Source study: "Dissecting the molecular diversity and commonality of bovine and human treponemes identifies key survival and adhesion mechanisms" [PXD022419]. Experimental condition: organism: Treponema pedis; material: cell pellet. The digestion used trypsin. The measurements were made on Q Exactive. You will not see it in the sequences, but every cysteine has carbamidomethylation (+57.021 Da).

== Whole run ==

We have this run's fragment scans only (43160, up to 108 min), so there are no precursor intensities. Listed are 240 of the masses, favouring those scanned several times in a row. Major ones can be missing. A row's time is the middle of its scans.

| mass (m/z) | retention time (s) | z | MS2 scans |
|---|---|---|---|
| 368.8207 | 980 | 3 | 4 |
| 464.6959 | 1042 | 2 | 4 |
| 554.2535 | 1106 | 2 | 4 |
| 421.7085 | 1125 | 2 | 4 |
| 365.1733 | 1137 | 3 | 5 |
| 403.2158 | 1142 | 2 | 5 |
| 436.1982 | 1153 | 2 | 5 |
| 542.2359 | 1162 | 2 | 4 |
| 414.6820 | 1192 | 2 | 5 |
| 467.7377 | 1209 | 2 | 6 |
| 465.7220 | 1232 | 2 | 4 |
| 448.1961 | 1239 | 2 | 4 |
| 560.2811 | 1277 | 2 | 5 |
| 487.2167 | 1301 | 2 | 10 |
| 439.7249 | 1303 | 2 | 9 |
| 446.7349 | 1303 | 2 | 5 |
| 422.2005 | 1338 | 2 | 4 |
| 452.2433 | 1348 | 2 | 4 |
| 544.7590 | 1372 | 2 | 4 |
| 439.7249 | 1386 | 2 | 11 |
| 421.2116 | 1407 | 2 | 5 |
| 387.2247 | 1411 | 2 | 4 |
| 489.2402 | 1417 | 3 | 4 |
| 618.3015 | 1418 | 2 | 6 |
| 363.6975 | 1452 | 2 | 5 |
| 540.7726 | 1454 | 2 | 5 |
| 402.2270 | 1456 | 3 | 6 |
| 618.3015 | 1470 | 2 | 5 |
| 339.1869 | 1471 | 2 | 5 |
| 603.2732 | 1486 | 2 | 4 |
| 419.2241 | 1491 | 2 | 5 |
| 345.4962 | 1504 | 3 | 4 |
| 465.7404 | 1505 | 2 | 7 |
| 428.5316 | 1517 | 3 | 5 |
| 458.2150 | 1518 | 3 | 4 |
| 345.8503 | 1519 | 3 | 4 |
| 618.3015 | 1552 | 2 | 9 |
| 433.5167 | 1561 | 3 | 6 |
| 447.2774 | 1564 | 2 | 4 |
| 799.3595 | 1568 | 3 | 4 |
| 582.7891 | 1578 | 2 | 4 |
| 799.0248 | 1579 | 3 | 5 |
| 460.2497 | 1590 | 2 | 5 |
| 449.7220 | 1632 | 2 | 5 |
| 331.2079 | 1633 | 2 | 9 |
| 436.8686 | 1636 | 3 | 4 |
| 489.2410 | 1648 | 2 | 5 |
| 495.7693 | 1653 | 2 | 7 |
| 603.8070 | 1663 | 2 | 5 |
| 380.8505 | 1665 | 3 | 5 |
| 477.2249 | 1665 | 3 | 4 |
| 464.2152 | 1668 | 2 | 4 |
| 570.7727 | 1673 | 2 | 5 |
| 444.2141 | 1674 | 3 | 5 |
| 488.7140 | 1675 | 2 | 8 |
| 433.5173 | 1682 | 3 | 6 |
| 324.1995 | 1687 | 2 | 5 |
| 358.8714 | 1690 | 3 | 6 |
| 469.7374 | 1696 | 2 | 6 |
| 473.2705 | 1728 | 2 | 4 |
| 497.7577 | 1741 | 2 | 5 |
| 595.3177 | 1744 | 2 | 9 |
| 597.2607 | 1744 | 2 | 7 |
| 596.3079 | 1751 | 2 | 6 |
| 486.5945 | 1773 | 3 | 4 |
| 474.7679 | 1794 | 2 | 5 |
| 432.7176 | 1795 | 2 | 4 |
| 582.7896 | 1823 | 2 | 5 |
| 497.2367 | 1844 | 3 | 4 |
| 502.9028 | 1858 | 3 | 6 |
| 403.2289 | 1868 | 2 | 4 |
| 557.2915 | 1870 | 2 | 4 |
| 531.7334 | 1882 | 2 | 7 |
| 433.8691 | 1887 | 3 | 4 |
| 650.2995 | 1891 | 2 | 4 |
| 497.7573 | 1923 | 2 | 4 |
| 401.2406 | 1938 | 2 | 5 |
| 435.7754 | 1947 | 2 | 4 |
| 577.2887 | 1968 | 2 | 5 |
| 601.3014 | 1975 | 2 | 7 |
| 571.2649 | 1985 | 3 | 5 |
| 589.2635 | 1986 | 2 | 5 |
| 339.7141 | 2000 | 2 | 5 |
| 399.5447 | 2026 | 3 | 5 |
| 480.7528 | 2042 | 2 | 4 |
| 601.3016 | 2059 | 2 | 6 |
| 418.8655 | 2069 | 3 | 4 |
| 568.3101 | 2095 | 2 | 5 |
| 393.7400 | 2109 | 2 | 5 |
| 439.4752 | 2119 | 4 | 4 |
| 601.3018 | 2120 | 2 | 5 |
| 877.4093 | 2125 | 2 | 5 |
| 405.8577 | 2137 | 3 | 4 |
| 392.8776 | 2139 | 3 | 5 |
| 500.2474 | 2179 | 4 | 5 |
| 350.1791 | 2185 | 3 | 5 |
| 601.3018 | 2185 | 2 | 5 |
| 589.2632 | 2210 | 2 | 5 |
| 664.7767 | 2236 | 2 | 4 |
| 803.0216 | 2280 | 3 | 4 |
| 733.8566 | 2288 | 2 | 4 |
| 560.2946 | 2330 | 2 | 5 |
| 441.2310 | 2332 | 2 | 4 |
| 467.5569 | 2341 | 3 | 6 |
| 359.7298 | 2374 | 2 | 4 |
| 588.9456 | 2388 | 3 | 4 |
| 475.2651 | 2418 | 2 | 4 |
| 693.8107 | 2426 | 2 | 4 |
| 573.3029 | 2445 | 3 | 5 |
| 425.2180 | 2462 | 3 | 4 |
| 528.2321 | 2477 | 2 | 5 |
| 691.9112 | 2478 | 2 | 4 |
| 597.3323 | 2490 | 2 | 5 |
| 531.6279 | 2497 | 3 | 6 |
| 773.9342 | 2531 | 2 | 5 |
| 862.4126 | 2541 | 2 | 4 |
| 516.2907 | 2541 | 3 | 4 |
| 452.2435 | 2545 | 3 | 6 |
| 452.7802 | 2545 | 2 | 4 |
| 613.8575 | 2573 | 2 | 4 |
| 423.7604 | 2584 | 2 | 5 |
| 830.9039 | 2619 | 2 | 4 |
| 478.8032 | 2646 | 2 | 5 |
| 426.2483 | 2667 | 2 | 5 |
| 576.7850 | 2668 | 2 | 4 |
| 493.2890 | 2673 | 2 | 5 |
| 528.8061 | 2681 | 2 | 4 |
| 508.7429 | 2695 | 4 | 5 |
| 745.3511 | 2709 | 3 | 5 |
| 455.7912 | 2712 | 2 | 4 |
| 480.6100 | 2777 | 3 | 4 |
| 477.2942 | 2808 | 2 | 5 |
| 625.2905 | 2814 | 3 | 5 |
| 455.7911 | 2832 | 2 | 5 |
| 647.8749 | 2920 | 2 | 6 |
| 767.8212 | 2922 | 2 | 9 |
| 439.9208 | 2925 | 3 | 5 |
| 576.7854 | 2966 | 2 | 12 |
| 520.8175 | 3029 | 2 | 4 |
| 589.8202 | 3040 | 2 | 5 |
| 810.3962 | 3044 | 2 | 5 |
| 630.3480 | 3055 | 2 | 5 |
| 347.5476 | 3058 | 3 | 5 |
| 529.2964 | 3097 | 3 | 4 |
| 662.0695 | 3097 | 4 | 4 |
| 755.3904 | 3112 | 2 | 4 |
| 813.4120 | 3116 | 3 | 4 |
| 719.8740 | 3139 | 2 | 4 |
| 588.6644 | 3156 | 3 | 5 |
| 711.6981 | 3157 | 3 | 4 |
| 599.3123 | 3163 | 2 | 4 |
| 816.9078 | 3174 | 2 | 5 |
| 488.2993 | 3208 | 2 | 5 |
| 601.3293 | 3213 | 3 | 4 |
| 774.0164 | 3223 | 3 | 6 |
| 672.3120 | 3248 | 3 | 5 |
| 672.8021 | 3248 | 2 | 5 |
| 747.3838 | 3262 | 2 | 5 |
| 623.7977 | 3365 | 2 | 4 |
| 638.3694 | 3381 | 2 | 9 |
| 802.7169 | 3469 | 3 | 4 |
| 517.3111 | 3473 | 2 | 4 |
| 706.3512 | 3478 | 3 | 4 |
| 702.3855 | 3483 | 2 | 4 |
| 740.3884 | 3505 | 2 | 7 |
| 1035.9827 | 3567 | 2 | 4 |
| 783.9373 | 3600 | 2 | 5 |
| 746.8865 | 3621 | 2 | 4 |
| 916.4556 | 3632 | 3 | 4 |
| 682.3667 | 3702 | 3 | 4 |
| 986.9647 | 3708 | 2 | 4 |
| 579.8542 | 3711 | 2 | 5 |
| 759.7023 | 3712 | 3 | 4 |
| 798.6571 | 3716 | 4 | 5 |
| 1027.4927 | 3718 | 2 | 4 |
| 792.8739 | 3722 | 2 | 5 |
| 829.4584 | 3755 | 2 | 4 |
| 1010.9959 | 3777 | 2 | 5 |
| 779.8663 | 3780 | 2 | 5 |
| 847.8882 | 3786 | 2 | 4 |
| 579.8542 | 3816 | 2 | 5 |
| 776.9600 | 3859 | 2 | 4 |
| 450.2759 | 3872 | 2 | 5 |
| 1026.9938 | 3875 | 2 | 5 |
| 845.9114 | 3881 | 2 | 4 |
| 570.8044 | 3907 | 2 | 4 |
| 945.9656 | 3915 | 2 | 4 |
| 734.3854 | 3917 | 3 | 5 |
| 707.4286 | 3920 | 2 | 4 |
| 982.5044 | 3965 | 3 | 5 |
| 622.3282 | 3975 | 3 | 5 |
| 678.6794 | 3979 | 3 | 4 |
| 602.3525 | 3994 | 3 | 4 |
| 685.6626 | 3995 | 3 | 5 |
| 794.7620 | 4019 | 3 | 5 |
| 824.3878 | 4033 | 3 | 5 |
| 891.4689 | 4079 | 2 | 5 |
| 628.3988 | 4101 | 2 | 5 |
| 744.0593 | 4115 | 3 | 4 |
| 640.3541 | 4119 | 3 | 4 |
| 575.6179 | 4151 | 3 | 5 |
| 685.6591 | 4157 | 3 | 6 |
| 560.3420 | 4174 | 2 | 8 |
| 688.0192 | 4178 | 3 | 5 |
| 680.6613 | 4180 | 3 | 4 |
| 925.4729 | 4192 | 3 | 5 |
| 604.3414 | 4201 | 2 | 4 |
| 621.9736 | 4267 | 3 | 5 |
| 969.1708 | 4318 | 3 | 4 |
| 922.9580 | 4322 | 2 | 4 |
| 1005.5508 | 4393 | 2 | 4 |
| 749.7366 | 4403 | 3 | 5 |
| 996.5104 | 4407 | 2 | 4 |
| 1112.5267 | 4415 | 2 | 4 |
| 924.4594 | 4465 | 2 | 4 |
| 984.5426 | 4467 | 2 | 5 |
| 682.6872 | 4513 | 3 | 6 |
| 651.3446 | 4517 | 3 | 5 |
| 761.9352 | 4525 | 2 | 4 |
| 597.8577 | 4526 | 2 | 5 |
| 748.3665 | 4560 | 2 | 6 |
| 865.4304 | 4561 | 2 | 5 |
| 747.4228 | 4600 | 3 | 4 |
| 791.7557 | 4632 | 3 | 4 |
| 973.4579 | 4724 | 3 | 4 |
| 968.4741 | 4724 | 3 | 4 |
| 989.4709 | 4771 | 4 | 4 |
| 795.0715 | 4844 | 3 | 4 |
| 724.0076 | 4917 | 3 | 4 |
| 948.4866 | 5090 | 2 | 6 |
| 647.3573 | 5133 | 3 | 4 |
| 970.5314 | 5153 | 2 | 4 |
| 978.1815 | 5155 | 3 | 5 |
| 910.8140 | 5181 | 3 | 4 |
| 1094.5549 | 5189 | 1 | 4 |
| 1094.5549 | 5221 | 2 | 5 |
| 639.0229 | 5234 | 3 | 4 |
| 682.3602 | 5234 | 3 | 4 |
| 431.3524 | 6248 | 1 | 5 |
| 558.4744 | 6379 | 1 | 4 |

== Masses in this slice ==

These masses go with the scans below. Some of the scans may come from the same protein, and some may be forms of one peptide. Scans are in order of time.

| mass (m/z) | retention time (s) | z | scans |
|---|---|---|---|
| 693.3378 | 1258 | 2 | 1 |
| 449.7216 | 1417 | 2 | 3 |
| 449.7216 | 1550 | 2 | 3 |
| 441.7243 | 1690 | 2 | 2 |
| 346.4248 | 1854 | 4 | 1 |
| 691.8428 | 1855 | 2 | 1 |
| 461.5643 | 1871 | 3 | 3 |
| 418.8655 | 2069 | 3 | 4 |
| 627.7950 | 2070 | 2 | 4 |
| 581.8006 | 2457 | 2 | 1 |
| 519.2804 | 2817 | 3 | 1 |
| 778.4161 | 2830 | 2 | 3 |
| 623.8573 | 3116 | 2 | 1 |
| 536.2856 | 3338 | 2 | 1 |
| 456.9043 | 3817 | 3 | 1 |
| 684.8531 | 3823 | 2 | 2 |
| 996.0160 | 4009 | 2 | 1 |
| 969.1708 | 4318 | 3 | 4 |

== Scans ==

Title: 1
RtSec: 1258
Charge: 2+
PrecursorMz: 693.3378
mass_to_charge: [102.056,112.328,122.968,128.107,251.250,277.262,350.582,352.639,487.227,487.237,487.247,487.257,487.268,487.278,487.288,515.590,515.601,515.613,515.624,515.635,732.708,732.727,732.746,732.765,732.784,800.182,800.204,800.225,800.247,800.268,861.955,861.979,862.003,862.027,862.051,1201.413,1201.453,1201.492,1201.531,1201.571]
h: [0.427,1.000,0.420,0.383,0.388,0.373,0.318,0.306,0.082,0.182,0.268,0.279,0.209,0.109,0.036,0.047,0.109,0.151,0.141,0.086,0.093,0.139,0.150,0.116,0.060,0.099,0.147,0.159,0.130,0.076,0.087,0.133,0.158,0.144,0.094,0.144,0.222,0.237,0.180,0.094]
Top candidate: unassigned

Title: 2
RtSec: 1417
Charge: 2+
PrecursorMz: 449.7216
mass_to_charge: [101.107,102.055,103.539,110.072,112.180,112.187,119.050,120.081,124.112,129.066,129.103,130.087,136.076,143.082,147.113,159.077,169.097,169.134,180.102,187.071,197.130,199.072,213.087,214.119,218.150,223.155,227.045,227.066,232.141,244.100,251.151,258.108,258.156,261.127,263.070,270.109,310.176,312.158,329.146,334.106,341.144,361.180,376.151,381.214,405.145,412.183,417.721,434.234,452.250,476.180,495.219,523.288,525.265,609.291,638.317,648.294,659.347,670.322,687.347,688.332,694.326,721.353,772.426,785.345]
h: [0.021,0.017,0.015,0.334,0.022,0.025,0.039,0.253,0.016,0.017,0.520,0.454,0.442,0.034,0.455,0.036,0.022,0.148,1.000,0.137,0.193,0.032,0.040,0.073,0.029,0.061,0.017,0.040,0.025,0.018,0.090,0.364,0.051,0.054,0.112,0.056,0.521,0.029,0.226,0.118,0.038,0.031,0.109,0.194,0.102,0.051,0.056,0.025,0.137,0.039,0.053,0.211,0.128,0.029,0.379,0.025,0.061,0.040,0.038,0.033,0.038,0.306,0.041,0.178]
Top candidate: LM(ox)DAAAYK
Conf.: firm
From: Glycine cleavage system H protein (gcvH, S6A8S1, Treponema pedis)
Explained peaks:
* 310.18 = y2
* 129.10 = y1-H2O
* 147.11 = y1
* 130.09 = y1-NH3
* 136.08 = Y immonium
* 638.32 = y6
* 258.11 = internal DAA
* 721.35 = y7-CH4SO
* 329.15 = internal DAAA
* 523.29 = y5
* 381.21 = y3
* 197.13 = b2-CH4SO
* 785.35 = y7
* 452.25 = y4
* 525.27 = b6-CH4SO
* 334.11 = internal M(ox)DA
* 376.15 = b3
* 405.15 = internal M(ox)DAA
* 214.12 = internal AAA
* 417.72 = precursor-CH4SO²⁺
* 261.13 = b2
* 688.33 = b7-CH4SO
* 312.16 = b3-CH4SO
* 101.11 = K immonium

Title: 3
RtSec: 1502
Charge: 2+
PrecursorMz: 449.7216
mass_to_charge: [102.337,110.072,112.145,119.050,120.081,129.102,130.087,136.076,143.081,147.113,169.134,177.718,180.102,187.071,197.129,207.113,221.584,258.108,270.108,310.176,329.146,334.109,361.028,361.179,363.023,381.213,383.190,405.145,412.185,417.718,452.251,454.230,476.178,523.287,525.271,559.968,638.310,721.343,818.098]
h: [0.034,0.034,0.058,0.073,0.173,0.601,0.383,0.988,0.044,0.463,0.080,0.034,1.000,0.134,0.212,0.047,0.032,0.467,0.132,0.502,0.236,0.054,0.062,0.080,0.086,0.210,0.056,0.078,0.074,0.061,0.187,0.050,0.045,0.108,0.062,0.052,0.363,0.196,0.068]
Same precursor as scan 2. Shared peaks include that scan's y1, y2, y3, y4, y5 and y6.
Top candidate: LM(ox)DAAAYK
Conf.: firm
From: Glycine cleavage system H protein (gcvH, S6A8S1, Treponema pedis)
Explained peaks:
* 136.08 = Y immonium
* 129.10 = y1-H2O
* 310.18 = y2
* 258.11 = internal DAA
* 147.11 = y1
* 130.09 = y1-NH3
* 638.31 = y6
* 329.15 = internal DAAA
* 197.13 = b2-CH4SO
* 381.21 = y3
* 452.25 = y4
* 187.07 = internal DA
* 523.29 = y5
* 405.15 = internal M(ox)DAA
* 417.72 = precursor-CH4SO²⁺
* 383.19 = b4-CH4SO
* 334.11 = internal M(ox)DA
* 454.23 = b5-CH4SO
* 143.08 = internal AA

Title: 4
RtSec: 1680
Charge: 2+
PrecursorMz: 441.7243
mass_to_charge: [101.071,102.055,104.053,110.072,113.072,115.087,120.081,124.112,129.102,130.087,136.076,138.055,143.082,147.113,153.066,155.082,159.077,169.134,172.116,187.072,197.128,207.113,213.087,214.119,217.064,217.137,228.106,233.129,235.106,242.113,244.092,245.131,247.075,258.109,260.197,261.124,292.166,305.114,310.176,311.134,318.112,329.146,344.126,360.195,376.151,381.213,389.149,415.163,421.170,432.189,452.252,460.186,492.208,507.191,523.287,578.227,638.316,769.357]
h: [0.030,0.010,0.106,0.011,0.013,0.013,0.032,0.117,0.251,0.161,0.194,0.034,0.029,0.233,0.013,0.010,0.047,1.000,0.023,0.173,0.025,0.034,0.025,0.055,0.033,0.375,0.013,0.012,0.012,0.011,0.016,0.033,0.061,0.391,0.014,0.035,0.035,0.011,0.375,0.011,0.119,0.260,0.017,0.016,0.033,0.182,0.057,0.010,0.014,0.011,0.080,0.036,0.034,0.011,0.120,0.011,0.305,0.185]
Against scan 2, this peptide measures about 15.99 Da lighter. The peaks in common include that scan's y1, y2, y3, y4, y5 and y6. Shifted by that mass: scan 2's b2 to 245.13, y7 to 769.36.
Top candidate: LMDAAAYK
Conf.: firm
From: Glycine cleavage system H protein (gcvH, S6A8S1, Treponema pedis)
Explained peaks:
* 258.11 = internal DAA
* 217.14 = a2
* 310.18 = y2
* 638.32 = y6
* 329.15 = internal DAAA
* 129.10 = y1-H2O
* 147.11 = y1
* 136.08 = Y immonium
* 769.36 = y7
* 381.21 = y3
* 187.07 = internal DA
* 130.09 = y1-NH3
* 523.29 = y5
* 318.11 = internal MDA
* 104.05 = M immonium
* 452.25 = y4
* 247.08 = internal MD
* 389.15 = internal MDAA
* 214.12 = internal AAA
* 159.08 = internal DA-CO
* 292.17 = y2-H2O
* 207.11 = internal AY-CO
* 245.13 = b2
* 143.08 = internal AA
* 115.09 = internal AA-CO
* 235.11 = internal AY

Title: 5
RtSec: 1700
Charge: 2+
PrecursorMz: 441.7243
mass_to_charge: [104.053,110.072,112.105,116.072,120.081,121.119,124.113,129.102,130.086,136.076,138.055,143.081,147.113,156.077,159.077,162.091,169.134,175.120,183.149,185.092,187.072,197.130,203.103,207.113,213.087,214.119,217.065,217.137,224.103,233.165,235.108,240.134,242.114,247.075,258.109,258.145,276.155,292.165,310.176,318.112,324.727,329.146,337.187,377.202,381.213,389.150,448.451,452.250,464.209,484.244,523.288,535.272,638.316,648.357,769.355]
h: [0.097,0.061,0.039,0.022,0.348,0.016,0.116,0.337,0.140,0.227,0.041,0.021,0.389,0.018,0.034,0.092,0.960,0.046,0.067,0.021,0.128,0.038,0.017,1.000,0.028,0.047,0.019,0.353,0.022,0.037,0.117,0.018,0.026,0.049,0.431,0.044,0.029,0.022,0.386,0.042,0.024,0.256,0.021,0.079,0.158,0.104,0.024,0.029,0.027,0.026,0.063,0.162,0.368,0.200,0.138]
Same precursor as scan 4 and at about the same time. The peaks in common include scan 4's y1, y2, y3, y4, y5, y6 and y7.
Top candidate: LMDAAAYK
Conf.: firm
From: Glycine cleavage system H protein (gcvH, S6A8S1, Treponema pedis)
Explained peaks:
* 258.11 = internal DAA
* 147.11 = y1
* 310.18 = y2
* 638.32 = y6
* 217.14 = a2
* 129.10 = y1-H2O
* 329.15 = internal DAAA
* 136.08 = Y immonium
* 381.21 = y3
* 130.09 = y1-NH3
* 769.36 = y7
* 389.15 = internal MDAA
* 104.05 = M immonium
* 523.29 = y5
* 214.12 = internal AAA
* 318.11 = internal MDA
* 452.25 = y4
* 292.17 = y2-H2O

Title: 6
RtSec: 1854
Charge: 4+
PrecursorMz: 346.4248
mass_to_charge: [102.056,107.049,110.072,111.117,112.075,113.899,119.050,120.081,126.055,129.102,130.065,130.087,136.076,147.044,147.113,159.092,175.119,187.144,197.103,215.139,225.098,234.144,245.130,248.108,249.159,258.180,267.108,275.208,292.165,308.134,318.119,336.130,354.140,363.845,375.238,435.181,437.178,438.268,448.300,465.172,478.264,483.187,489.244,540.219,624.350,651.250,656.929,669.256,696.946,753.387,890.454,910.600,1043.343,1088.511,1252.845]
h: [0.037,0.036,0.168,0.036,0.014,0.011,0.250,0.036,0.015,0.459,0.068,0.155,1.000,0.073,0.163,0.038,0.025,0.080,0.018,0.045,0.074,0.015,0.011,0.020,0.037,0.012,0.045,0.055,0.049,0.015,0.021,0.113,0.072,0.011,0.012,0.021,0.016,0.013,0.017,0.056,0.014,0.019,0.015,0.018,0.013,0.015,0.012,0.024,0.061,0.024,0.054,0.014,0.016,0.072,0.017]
Top candidate: YLESHEWYKK
Conf.: firm
From: Glycine cleavage system H protein (gcvH, S6A8S1, Treponema pedis)
Explained peaks:
* 136.08 = Y immonium
* 129.10 = y1-H2O
* 110.07 = H immonium
* 147.11 = y1
* 130.09 = y1-NH3
* 336.13 = internal ESH-H2O
* 225.10 = internal SH
* 1088.51 = y8-H2O
* 354.14 = internal ESH
* 275.21 = y2
* 890.45 = y6
* 292.17 = internal YK
* 267.11 = internal HE
* 159.09 = W immonium
* 102.06 = E immonium
* 249.16 = a2
* 753.39 = y5
* 540.22 = internal SHEW
* 197.10 = internal SH-CO
* 489.24 = y7²⁺
* 624.35 = y4
* 438.27 = y3
* 258.18 = y2-NH3

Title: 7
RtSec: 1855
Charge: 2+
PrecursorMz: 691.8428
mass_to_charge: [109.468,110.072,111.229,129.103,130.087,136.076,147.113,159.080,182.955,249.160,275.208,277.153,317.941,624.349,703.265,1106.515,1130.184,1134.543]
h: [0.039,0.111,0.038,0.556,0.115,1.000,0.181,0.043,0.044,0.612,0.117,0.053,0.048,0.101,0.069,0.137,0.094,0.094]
The same neutral mass as scan 6, at another charge and at about the same time. Recurring here: scan 6's y1, y2 and y4.
Top candidate: YLESHEWYKK
Conf.: good
From: Glycine cleavage system H protein (gcvH, S6A8S1, Treponema pedis)
Explained peaks:
* 136.08 = Y immonium
* 249.16 = a2
* 129.10 = y1-H2O
* 147.11 = y1
* 1106.52 = y8
* 275.21 = y2
* 130.09 = y1-NH3
* 110.07 = H immonium
* 624.35 = y4
* 277.15 = b2

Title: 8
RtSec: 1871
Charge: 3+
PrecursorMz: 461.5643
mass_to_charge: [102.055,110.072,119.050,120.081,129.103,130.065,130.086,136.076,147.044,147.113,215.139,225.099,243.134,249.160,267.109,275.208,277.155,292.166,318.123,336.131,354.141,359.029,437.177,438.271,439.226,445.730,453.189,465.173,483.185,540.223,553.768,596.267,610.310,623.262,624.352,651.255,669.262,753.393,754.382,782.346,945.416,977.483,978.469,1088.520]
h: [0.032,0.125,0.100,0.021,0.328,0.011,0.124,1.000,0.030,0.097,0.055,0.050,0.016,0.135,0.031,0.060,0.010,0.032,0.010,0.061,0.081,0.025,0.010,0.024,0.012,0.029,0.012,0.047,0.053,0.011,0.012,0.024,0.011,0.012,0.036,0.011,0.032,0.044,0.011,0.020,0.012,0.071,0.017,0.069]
The same neutral mass as scan 7, at another charge and at about the same time. The peaks in common include scan 7's b2, y1, y2 and y4.
Top candidate: YLESHEWYKK
Conf.: firm
From: Glycine cleavage system H protein (gcvH, S6A8S1, Treponema pedis)
Explained peaks:
* 136.08 = Y immonium
* 129.10 = y1-H2O
* 249.16 = a2
* 110.07 = H immonium
* 130.09 = y1-NH3
* 147.11 = y1
* 354.14 = internal ESH
* 977.48 = y7
* 1088.52 = y8-H2O
* 336.13 = internal ESH-H2O
* 275.21 = y2
* 215.14 = internal LE-CO
* 483.19 = internal ESHE
* 225.10 = internal SH
* 753.39 = y5
* 624.35 = y4
* 292.17 = internal YK
* 102.06 = E immonium
* 267.11 = internal HE
* 445.73 = y6²⁺
* 438.27 = y3
* 243.13 = internal LE
* 453.19 = internal HEW
* 553.77 = y8²⁺
* 945.42 = b7
* 540.22 = internal SHEW
* 610.31 = y9²⁺
* 277.16 = b2

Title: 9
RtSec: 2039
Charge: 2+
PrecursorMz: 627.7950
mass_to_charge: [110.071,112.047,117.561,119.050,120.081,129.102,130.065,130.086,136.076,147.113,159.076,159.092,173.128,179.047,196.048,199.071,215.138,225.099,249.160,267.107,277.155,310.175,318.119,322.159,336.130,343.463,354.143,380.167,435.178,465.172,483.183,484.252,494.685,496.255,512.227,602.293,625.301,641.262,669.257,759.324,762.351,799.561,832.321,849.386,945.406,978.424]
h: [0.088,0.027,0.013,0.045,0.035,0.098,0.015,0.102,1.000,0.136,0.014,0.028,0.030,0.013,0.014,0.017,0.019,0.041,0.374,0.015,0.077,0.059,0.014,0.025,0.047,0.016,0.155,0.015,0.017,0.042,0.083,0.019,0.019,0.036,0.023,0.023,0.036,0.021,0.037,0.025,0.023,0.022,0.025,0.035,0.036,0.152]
Relative to scan 6, the neutral mass is about 128.09 Da lighter. Shared peaks include scan 6's y1. Moved by the same mass: that scan's y3 to 310.18 (y2 here), y4 to 496.26 (y3 here), y5 to 625.30 (y4 here), y6 to 762.35 (y5 here).
Top candidate: YLESHEWYK
Conf.: firm
From: Glycine cleavage system H protein (gcvH, S6A8S1, Treponema pedis)
Explained peaks:
* 136.08 = Y immonium
* 249.16 = a2
* 978.42 = y7
* 147.11 = y1
* 130.09 = y1-NH3
* 129.10 = y1-H2O
* 110.07 = H immonium
* 483.18 = internal ESHE
* 277.16 = b2
* 310.18 = y2
* 225.10 = internal SH
* 625.30 = y4
* 945.41 = b7
* 496.26 = y3
* 849.39 = y6
* 159.09 = W immonium
* 759.32 = b6
* 762.35 = y5
* 267.11 = internal HE
* 380.17 = b6²⁺

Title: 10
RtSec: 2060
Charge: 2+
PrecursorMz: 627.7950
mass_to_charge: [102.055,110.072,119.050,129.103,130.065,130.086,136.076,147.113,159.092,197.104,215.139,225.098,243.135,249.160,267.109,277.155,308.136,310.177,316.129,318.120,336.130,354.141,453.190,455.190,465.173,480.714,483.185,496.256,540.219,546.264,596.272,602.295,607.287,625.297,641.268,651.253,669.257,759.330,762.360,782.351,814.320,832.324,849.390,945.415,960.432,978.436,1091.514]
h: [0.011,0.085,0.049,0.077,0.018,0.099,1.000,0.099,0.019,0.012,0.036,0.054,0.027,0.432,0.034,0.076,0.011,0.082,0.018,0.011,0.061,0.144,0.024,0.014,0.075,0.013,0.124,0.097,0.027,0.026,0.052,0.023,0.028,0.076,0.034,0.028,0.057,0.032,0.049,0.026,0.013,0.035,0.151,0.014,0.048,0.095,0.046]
Same precursor as scan 9 and at about the same time. The peaks in common include that scan's b7, y1, y2, y3, y4, y5, y6 and y7.
Top candidate: YLESHEWYK
Conf.: firm
From: Glycine cleavage system H protein (gcvH, S6A8S1, Treponema pedis)
Explained peaks:
* 136.08 = Y immonium
* 249.16 = a2
* 849.39 = y6
* 354.14 = internal ESH
* 483.19 = internal ESHE
* 130.09 = y1-NH3
* 147.11 = y1
* 496.26 = y3
* 978.44 = y7
* 110.07 = H immonium
* 310.18 = y2
* 129.10 = y1-H2O
* 277.16 = b2
* 625.30 = y4
* 336.13 = internal ESH-H2O
* 225.10 = internal SH
* 762.36 = y5
* 960.43 = y7-H2O
* 1091.51 = y8
* 215.14 = internal LE-CO
* 267.11 = internal HE
* 759.33 = b6
* 607.29 = y4-H2O
* 243.14 = internal LE
* 540.22 = internal SHEW
* 546.26 = y8²⁺
* 453.19 = internal HEW
* 159.09 = W immonium
* 316.13 = internal EW
* 945.42 = b7
* 480.71 = y7-H2O²⁺
* 197.10 = internal SH-CO
* 102.06 = E immonium

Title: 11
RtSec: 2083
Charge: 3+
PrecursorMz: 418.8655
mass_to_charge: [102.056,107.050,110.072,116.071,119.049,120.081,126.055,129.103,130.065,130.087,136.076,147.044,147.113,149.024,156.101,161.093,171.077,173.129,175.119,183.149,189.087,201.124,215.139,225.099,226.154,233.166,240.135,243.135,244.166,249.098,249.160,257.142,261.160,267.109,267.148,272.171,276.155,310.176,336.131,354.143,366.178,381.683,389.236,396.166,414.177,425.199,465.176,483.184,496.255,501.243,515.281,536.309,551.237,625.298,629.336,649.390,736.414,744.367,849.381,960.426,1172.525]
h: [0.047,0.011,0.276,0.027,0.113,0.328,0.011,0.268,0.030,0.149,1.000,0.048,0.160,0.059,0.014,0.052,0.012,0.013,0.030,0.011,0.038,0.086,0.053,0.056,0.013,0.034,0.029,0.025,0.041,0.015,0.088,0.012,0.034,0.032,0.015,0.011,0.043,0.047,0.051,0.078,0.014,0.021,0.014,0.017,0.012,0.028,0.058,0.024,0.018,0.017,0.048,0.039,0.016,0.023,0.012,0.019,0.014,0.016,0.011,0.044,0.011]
The same neutral mass as scan 9, in a different charge state. Recurring here: that scan's y1, y2, y3, y4 and y6.
Top candidate: YLESHEWYK
Conf.: firm
From: Glycine cleavage system H protein (gcvH, S6A8S1, Treponema pedis)
Explained peaks:
* 136.08 = Y immonium
* 110.07 = H immonium
* 129.10 = y1-H2O
* 147.11 = y1
* 130.09 = y1-NH3
* 249.16 = a2
* 354.14 = internal ESH
* 225.10 = internal SH
* 215.14 = internal LE-CO
* 336.13 = internal ESH-H2O
* 310.18 = y2
* 102.06 = E immonium
* 960.43 = y7-H2O
* 267.11 = internal HE
* 425.20 = y6²⁺
* 243.14 = internal LE
* 483.18 = internal ESHE
* 625.30 = y4
* 381.68 = y5²⁺
* 496.26 = y3
* 249.10 = internal HE-H2O
* 849.38 = y6

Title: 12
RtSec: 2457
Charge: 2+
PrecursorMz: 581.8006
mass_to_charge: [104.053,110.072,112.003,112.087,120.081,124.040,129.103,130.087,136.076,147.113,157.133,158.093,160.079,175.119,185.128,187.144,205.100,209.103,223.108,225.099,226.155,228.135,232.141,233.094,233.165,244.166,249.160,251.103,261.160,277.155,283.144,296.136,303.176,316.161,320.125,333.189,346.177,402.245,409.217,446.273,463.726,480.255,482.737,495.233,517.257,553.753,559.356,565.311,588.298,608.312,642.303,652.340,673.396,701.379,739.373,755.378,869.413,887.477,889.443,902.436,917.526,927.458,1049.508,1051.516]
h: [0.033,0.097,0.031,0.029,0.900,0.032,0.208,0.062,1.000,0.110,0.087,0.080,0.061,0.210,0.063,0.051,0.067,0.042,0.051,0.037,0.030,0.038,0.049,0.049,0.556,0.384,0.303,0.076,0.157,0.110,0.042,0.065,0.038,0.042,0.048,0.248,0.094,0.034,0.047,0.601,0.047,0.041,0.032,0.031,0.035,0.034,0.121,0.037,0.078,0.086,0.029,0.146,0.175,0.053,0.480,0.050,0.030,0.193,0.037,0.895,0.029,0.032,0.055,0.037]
Top candidate: LFYSSYVQR
Conf.: firm
From: Uncharacterized protein (TPE_2522, S6A957, Treponema pedis)
Explained peaks:
* 136.08 = Y immonium
* 120.08 = F immonium
* 902.44 = y7
* 233.17 = a2
* 739.37 = y6
* 175.12 = y1
* 261.16 = b2
* 652.34 = y5
* 158.09 = y1-NH3
* 251.10 = internal YS
* 1049.51 = y8
* 223.11 = internal YS-CO
* 233.09 = internal YS-H2O
* 228.14 = internal VQ
* 303.18 = y2
* 565.31 = y4
* 402.25 = y3
* 112.09 = R-NH3 immonium
Likely interfering peptide: IASHAQFNGM(ox)NLLTGR [z=3] - b2 185.13, y2 232.14, y3 333.19, b4 409.22, y4 446.27, b5 480.26, y5 559.36, b6 608.31, y6 673.40, b7 755.38

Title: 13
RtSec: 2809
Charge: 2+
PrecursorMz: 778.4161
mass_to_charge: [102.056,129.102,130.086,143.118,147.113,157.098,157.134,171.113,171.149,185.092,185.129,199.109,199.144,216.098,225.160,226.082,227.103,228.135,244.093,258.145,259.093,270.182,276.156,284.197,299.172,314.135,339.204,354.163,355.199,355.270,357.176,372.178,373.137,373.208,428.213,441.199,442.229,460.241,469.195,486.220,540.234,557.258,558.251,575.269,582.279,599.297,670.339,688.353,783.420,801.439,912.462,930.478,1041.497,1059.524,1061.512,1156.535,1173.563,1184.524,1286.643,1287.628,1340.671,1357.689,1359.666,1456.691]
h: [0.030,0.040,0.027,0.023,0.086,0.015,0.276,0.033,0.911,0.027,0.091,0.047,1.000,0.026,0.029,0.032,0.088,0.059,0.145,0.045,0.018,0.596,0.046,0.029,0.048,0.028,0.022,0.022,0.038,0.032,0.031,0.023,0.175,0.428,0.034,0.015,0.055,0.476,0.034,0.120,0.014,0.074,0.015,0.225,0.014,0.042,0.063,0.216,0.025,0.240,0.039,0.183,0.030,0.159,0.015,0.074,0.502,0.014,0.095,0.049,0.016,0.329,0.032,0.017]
Top candidate: VVAINEELLDSPEK
Conf.: firm
From: Glycine cleavage system H protein (gcvH, S6A8S1, Treponema pedis)
Explained peaks:
* 199.14 = b2
* 171.15 = a2
* 270.18 = b3
* 1173.56 = y10
* 460.24 = y4
* 373.21 = y3
* 1357.69 = y12
* 157.13 = internal AI-CO
* 801.44 = y7
* 575.27 = y5
* 688.35 = y6
* 930.48 = y8
* 373.14 = internal NEE
* 1059.52 = y9
* 244.09 = internal NE
* 486.22 = internal INEE
* 1286.64 = y11
* 185.13 = internal AI
* 227.10 = internal PE
* 147.11 = y1
* 1156.54 = y10-NH3
* 557.26 = y5-H2O
* 670.34 = y6-H2O
* 228.14 = internal IN
* 442.23 = y4-H2O
* 299.17 = internal AIN
* 199.11 = internal PE-CO
* 276.16 = y2
* 258.15 = y2-H2O
* 129.10 = y1-H2O
* 912.46 = y8-H2O
* 355.20 = y3-H2O
* 428.21 = internal AINE
* 171.11 = internal VA
* 226.08 = internal NE-H2O
* 357.18 = internal INE
* 102.06 = E immonium
* 284.20 = internal VAI
* 314.14 = internal SPE
* 130.09 = y1-NH3
* 185.09 = internal SP
* 216.10 = internal NE-CO
* 783.42 = y7-H2O
* 143.12 = internal VA-CO
* 372.18 = internal EEL
* 259.09 = internal EE
* 1340.67 = y12-NH3
* 157.10 = internal SP-CO

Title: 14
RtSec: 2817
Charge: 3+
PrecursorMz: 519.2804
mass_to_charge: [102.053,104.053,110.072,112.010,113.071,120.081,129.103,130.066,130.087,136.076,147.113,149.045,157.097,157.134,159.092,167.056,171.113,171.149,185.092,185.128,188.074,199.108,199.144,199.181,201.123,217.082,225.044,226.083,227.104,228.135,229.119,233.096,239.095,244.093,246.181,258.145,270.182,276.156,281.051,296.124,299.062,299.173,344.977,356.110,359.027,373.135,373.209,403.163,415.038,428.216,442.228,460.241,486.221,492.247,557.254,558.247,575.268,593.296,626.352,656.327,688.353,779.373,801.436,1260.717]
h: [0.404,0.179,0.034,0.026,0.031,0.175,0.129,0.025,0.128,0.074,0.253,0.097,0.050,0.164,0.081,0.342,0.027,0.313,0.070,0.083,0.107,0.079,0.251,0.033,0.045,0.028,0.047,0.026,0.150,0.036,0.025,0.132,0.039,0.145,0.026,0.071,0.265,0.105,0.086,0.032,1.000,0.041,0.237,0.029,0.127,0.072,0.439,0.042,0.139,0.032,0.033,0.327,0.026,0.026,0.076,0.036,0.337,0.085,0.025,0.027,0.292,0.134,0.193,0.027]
The same neutral mass as scan 13, in a different charge state and at about the same time. The peaks in common include that scan's b3, y1, y2, y3, y4, y5, y6 and y7.
Top candidate: VVAINEELLDSPEK
Conf.: firm
From: Glycine cleavage system H protein (gcvH, S6A8S1, Treponema pedis)
Explained peaks:
* 373.21 = y3
* 575.27 = y5
* 460.24 = y4
* 171.15 = a2
* 688.35 = y6
* 270.18 = b3
* 147.11 = y1
* 199.14 = b2
* 801.44 = y7
* 129.10 = y1-H2O
* 130.09 = y1-NH3
* 276.16 = y2
* 557.25 = y5-H2O
* 373.14 = internal NEE
* 258.15 = y2-H2O
* 299.17 = internal AIN
* 558.25 = y5-NH3
* 442.23 = y4-H2O
* 428.22 = internal AINE
* 486.22 = internal INEE
* 626.35 = b6
* 130.07 = y2-NH3²⁺

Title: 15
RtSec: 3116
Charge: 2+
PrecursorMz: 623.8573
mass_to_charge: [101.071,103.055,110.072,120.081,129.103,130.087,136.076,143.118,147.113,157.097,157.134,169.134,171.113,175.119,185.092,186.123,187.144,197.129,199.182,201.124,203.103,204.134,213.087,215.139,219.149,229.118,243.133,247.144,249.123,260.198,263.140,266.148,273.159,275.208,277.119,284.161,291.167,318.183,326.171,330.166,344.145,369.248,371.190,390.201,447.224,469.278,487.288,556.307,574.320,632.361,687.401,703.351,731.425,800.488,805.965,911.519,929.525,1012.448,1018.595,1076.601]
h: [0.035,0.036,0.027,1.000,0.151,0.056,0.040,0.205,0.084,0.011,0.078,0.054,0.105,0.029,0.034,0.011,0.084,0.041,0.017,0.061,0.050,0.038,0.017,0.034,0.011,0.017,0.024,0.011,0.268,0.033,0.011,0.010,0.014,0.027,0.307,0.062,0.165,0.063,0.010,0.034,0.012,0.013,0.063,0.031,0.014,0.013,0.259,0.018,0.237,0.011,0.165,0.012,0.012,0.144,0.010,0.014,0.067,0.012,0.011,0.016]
Top candidate: AVFEIISPVSGK
Conf.: firm
From: Glycine cleavage system H protein (gcvH, S6A8S1, Treponema pedis)
Explained peaks:
* 120.08 = F immonium
* 277.12 = internal FE
* 249.12 = internal FE-CO
* 487.29 = y5
* 574.32 = y6
* 143.12 = a2
* 291.17 = y3
* 687.40 = y7
* 129.10 = y1-H2O
* 800.49 = y8
* 171.11 = b2
* 147.11 = y1
* 929.53 = y9
* 318.18 = b3
* 371.19 = internal SPVS
* 284.16 = internal SPV
* 201.12 = internal IS
* 130.09 = y1-NH3
* 169.13 = internal PV-CO
* 197.13 = internal PV
* 204.13 = y2
* 215.14 = internal EI-CO
* 185.09 = internal SP
* 390.20 = internal FEI
* 243.13 = internal EI
* 556.31 = y6-H2O
* 1076.60 = y10
* 911.52 = y9-H2O
* 273.16 = y3-H2O
* 447.22 = b4
* 469.28 = y5-H2O
* 186.12 = y2-H2O
* 157.10 = internal SP-CO
* 247.14 = internal VF
* 219.15 = internal VF-CO
* 266.15 = internal SPV-H2O

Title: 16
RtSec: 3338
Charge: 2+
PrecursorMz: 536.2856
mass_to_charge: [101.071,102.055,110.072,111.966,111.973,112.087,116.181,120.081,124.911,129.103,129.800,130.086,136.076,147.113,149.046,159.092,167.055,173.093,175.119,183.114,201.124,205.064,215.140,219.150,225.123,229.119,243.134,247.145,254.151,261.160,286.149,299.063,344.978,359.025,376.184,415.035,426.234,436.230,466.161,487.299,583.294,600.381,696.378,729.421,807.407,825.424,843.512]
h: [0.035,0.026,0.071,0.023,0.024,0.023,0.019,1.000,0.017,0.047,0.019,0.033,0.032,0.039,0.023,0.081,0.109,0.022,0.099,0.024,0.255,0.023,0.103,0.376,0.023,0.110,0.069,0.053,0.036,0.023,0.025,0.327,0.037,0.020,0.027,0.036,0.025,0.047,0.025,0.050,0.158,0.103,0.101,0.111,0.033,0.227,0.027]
Top candidate: FVEIFFNR
Conf.: firm
From: Uncharacterized protein (TPE_2522, S6A957, Treponema pedis)
Explained peaks:
* 120.08 = F immonium
* 219.15 = a2
* 201.12 = internal VE-CO
* 825.42 = y6
* 583.29 = y4
* 229.12 = internal VE
* 215.14 = internal EI-CO
* 696.38 = y5
* 175.12 = y1
* 243.13 = internal EI
* 247.15 = b2
* 436.23 = y3
* 807.41 = y6-H2O
* 376.18 = b3
* 102.06 = E immonium
* 225.12 = internal EI-H2O
* 112.09 = R-NH3 immonium
* 261.16 = internal IF

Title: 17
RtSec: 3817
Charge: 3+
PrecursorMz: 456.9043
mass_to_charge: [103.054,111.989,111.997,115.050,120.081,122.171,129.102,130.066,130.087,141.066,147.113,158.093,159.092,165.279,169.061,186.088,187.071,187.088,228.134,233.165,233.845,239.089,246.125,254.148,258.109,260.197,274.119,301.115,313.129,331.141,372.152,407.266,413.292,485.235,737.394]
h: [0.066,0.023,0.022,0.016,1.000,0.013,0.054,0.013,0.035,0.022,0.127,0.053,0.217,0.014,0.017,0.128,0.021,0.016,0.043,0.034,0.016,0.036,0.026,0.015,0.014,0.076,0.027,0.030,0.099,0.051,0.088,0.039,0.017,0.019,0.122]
Top candidate: INADAFGSWFIK
Conf.: firm
From: Glycine cleavage system H protein (gcvH, S6A8S1, Treponema pedis)
Explained peaks:
* 120.08 = F immonium
* 159.09 = W immonium
* 186.09 = internal NA
* 147.11 = y1
* 737.39 = y6
* 313.13 = internal GSW-H2O
* 372.15 = internal NADA
* 260.20 = y2
* 129.10 = y1-H2O
* 158.09 = internal NA-CO
* 331.14 = internal GSW
* 228.13 = b2
* 407.27 = y3
* 130.09 = y1-NH3
* 301.12 = internal NAD
* 274.12 = internal SW
* 246.13 = internal SW-CO
* 187.07 = internal AD
* 485.24 = b5
* 258.11 = internal ADA

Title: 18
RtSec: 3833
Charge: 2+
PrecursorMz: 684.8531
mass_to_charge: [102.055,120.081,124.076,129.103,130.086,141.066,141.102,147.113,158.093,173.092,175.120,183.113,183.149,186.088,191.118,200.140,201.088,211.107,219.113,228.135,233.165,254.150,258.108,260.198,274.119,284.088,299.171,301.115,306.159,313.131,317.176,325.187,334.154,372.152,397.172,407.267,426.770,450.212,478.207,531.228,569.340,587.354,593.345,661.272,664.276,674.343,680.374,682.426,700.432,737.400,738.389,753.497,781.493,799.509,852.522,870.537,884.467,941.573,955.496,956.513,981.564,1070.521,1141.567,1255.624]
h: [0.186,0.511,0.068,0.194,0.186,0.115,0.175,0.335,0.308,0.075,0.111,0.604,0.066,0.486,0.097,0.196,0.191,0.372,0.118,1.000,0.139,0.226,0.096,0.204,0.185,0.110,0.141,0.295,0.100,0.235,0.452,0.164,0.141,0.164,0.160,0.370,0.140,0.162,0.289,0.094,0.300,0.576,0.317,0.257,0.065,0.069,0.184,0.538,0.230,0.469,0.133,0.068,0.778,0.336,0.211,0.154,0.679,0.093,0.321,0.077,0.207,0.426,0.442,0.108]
The same neutral mass as scan 17, in a different charge state and at about the same time. Recurring here: scan 17's b2, y1, y2, y3 and y6.
Top candidate: INADAFGSWFIK
Conf.: firm
From: Glycine cleavage system H protein (gcvH, S6A8S1, Treponema pedis)
Explained peaks:
* 228.14 = b2
* 884.47 = y7
* 120.08 = F immonium
* 737.40 = y6
* 1141.57 = y10
* 1070.52 = y9
* 211.11 = b2-NH3
* 407.27 = y3
* 147.11 = y1
* 955.50 = y8
* 593.35 = y4
* 301.12 = internal NAD
* 478.21 = internal FGSW
* 260.20 = y2
* 200.14 = a2
* 129.10 = y1-H2O
* 130.09 = y1-NH3
* 680.37 = y5
* 372.15 = internal NADA
* 397.17 = b4-NH3
* 299.17 = b3
* 1255.62 = y11
* 258.11 = internal ADA

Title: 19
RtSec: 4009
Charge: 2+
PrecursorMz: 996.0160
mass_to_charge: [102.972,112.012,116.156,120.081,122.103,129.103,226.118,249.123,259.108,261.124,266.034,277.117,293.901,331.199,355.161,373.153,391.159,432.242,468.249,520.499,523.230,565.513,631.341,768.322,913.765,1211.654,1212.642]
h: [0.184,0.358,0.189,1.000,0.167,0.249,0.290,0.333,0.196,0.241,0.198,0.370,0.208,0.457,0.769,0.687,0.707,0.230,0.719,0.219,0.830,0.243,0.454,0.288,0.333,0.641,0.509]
Top candidate: EFNFELPQELIAQTPSK
Conf.: good
From: S-adenosylmethionine:tRNA ribosyltransferase-isomerase (queA, S5ZYT9, Treponema pedis)
Explained peaks:
* 120.08 = F immonium
* 355.16 = internal PQE
* 391.16 = b3
* 373.15 = b3-H2O
* 1211.65 = y11
* 331.20 = y3
* 631.34 = y6
* 277.12 = b2
* 249.12 = a2
* 226.12 = internal PQ
* 129.10 = y1-H2O
* 432.24 = y4
* 259.11 = b2-H2O

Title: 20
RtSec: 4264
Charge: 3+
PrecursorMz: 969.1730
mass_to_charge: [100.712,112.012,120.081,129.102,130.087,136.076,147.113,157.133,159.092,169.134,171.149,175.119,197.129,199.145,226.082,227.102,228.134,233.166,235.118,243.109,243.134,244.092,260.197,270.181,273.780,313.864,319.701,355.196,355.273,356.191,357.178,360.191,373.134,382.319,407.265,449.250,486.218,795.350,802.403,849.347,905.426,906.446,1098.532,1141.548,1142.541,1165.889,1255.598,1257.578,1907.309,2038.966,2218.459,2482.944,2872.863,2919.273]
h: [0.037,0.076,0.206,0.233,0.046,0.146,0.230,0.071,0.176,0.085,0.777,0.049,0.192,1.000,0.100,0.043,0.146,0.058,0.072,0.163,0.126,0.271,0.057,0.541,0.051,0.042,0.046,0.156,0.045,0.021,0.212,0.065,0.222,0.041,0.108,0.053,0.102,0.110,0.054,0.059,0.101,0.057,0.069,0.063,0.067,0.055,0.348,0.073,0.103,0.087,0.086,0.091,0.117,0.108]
Compared with scan 14, the neutral mass is about 1349.68 Da heavier. Recurring here: scan 14's b2, b3 and y1.
Top candidate: VVAINEELLDSPEKINADAFGSWFIK
Conf.: good
From: Glycine cleavage system H protein (gcvH, S6A8S1, Treponema pedis)
Explained peaks:
* 199.15 = b2
* 171.15 = a2
* 270.18 = b3
* 1255.60 = y11
* 244.09 = internal NE
* 129.10 = y1-H2O
* 147.11 = y1
* 373.13 = internal NEE
* 357.18 = internal INE
* 120.08 = F immonium
* 159.09 = W immonium
* 355.20 = internal PEK
* 228.13 = internal IN
* 243.13 = internal EL
* 407.27 = y3
* 486.22 = internal INEE
* 226.08 = internal NE-H2O
* 260.20 = y2
* 130.09 = y1-NH3
* 227.10 = internal PE

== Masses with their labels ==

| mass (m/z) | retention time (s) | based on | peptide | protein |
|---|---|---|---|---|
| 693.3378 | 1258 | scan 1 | unknown | - |
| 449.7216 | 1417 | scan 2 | LM(ox)DAAAYK | gcvH |
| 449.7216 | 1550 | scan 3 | LM(ox)DAAAYK | gcvH |
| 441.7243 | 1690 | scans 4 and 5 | LMDAAAYK | gcvH |
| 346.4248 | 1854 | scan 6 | YLESHEWYKK | gcvH |
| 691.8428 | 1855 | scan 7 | YLESHEWYKK | gcvH |
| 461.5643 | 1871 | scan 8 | YLESHEWYKK | gcvH |
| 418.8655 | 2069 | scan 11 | YLESHEWYK | gcvH |
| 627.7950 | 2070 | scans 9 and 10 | YLESHEWYK | gcvH |
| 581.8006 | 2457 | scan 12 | LFYSSYVQR | Uncharacterized protein (S6A957) |
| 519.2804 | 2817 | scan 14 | VVAINEELLDSPEK | gcvH |
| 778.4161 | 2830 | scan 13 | VVAINEELLDSPEK | gcvH |
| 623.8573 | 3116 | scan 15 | AVFEIISPVSGK | gcvH |
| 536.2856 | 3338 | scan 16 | FVEIFFNR | Uncharacterized protein (S6A957) |
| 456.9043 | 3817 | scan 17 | INADAFGSWFIK | gcvH |
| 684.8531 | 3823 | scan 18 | INADAFGSWFIK | gcvH |
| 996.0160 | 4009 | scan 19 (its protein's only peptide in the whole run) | EFNFELPQELIAQTPSK | queA (rests on one peptide) |
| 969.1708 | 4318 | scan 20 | VVAINEELLDSPEKINADAFGSWFIK | gcvH |

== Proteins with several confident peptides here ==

- Scans 2, 3, 4, 5, 6, 7, 8, 9, 10, 11, 13, 14, 15, 17, 18 and 20: 7 peptides of Glycine cleavage system H protein (gcvH, S6A8S1, Treponema pedis). These scans cover residues 9-18, 64-101 and 111-118 of its 122 residues.
- Scans 12 and 16: 2 peptides of Uncharacterized protein (TPE_2522, S6A957, Treponema pedis). These scans cover residues 26-33 and 292-300 of its 353 residues.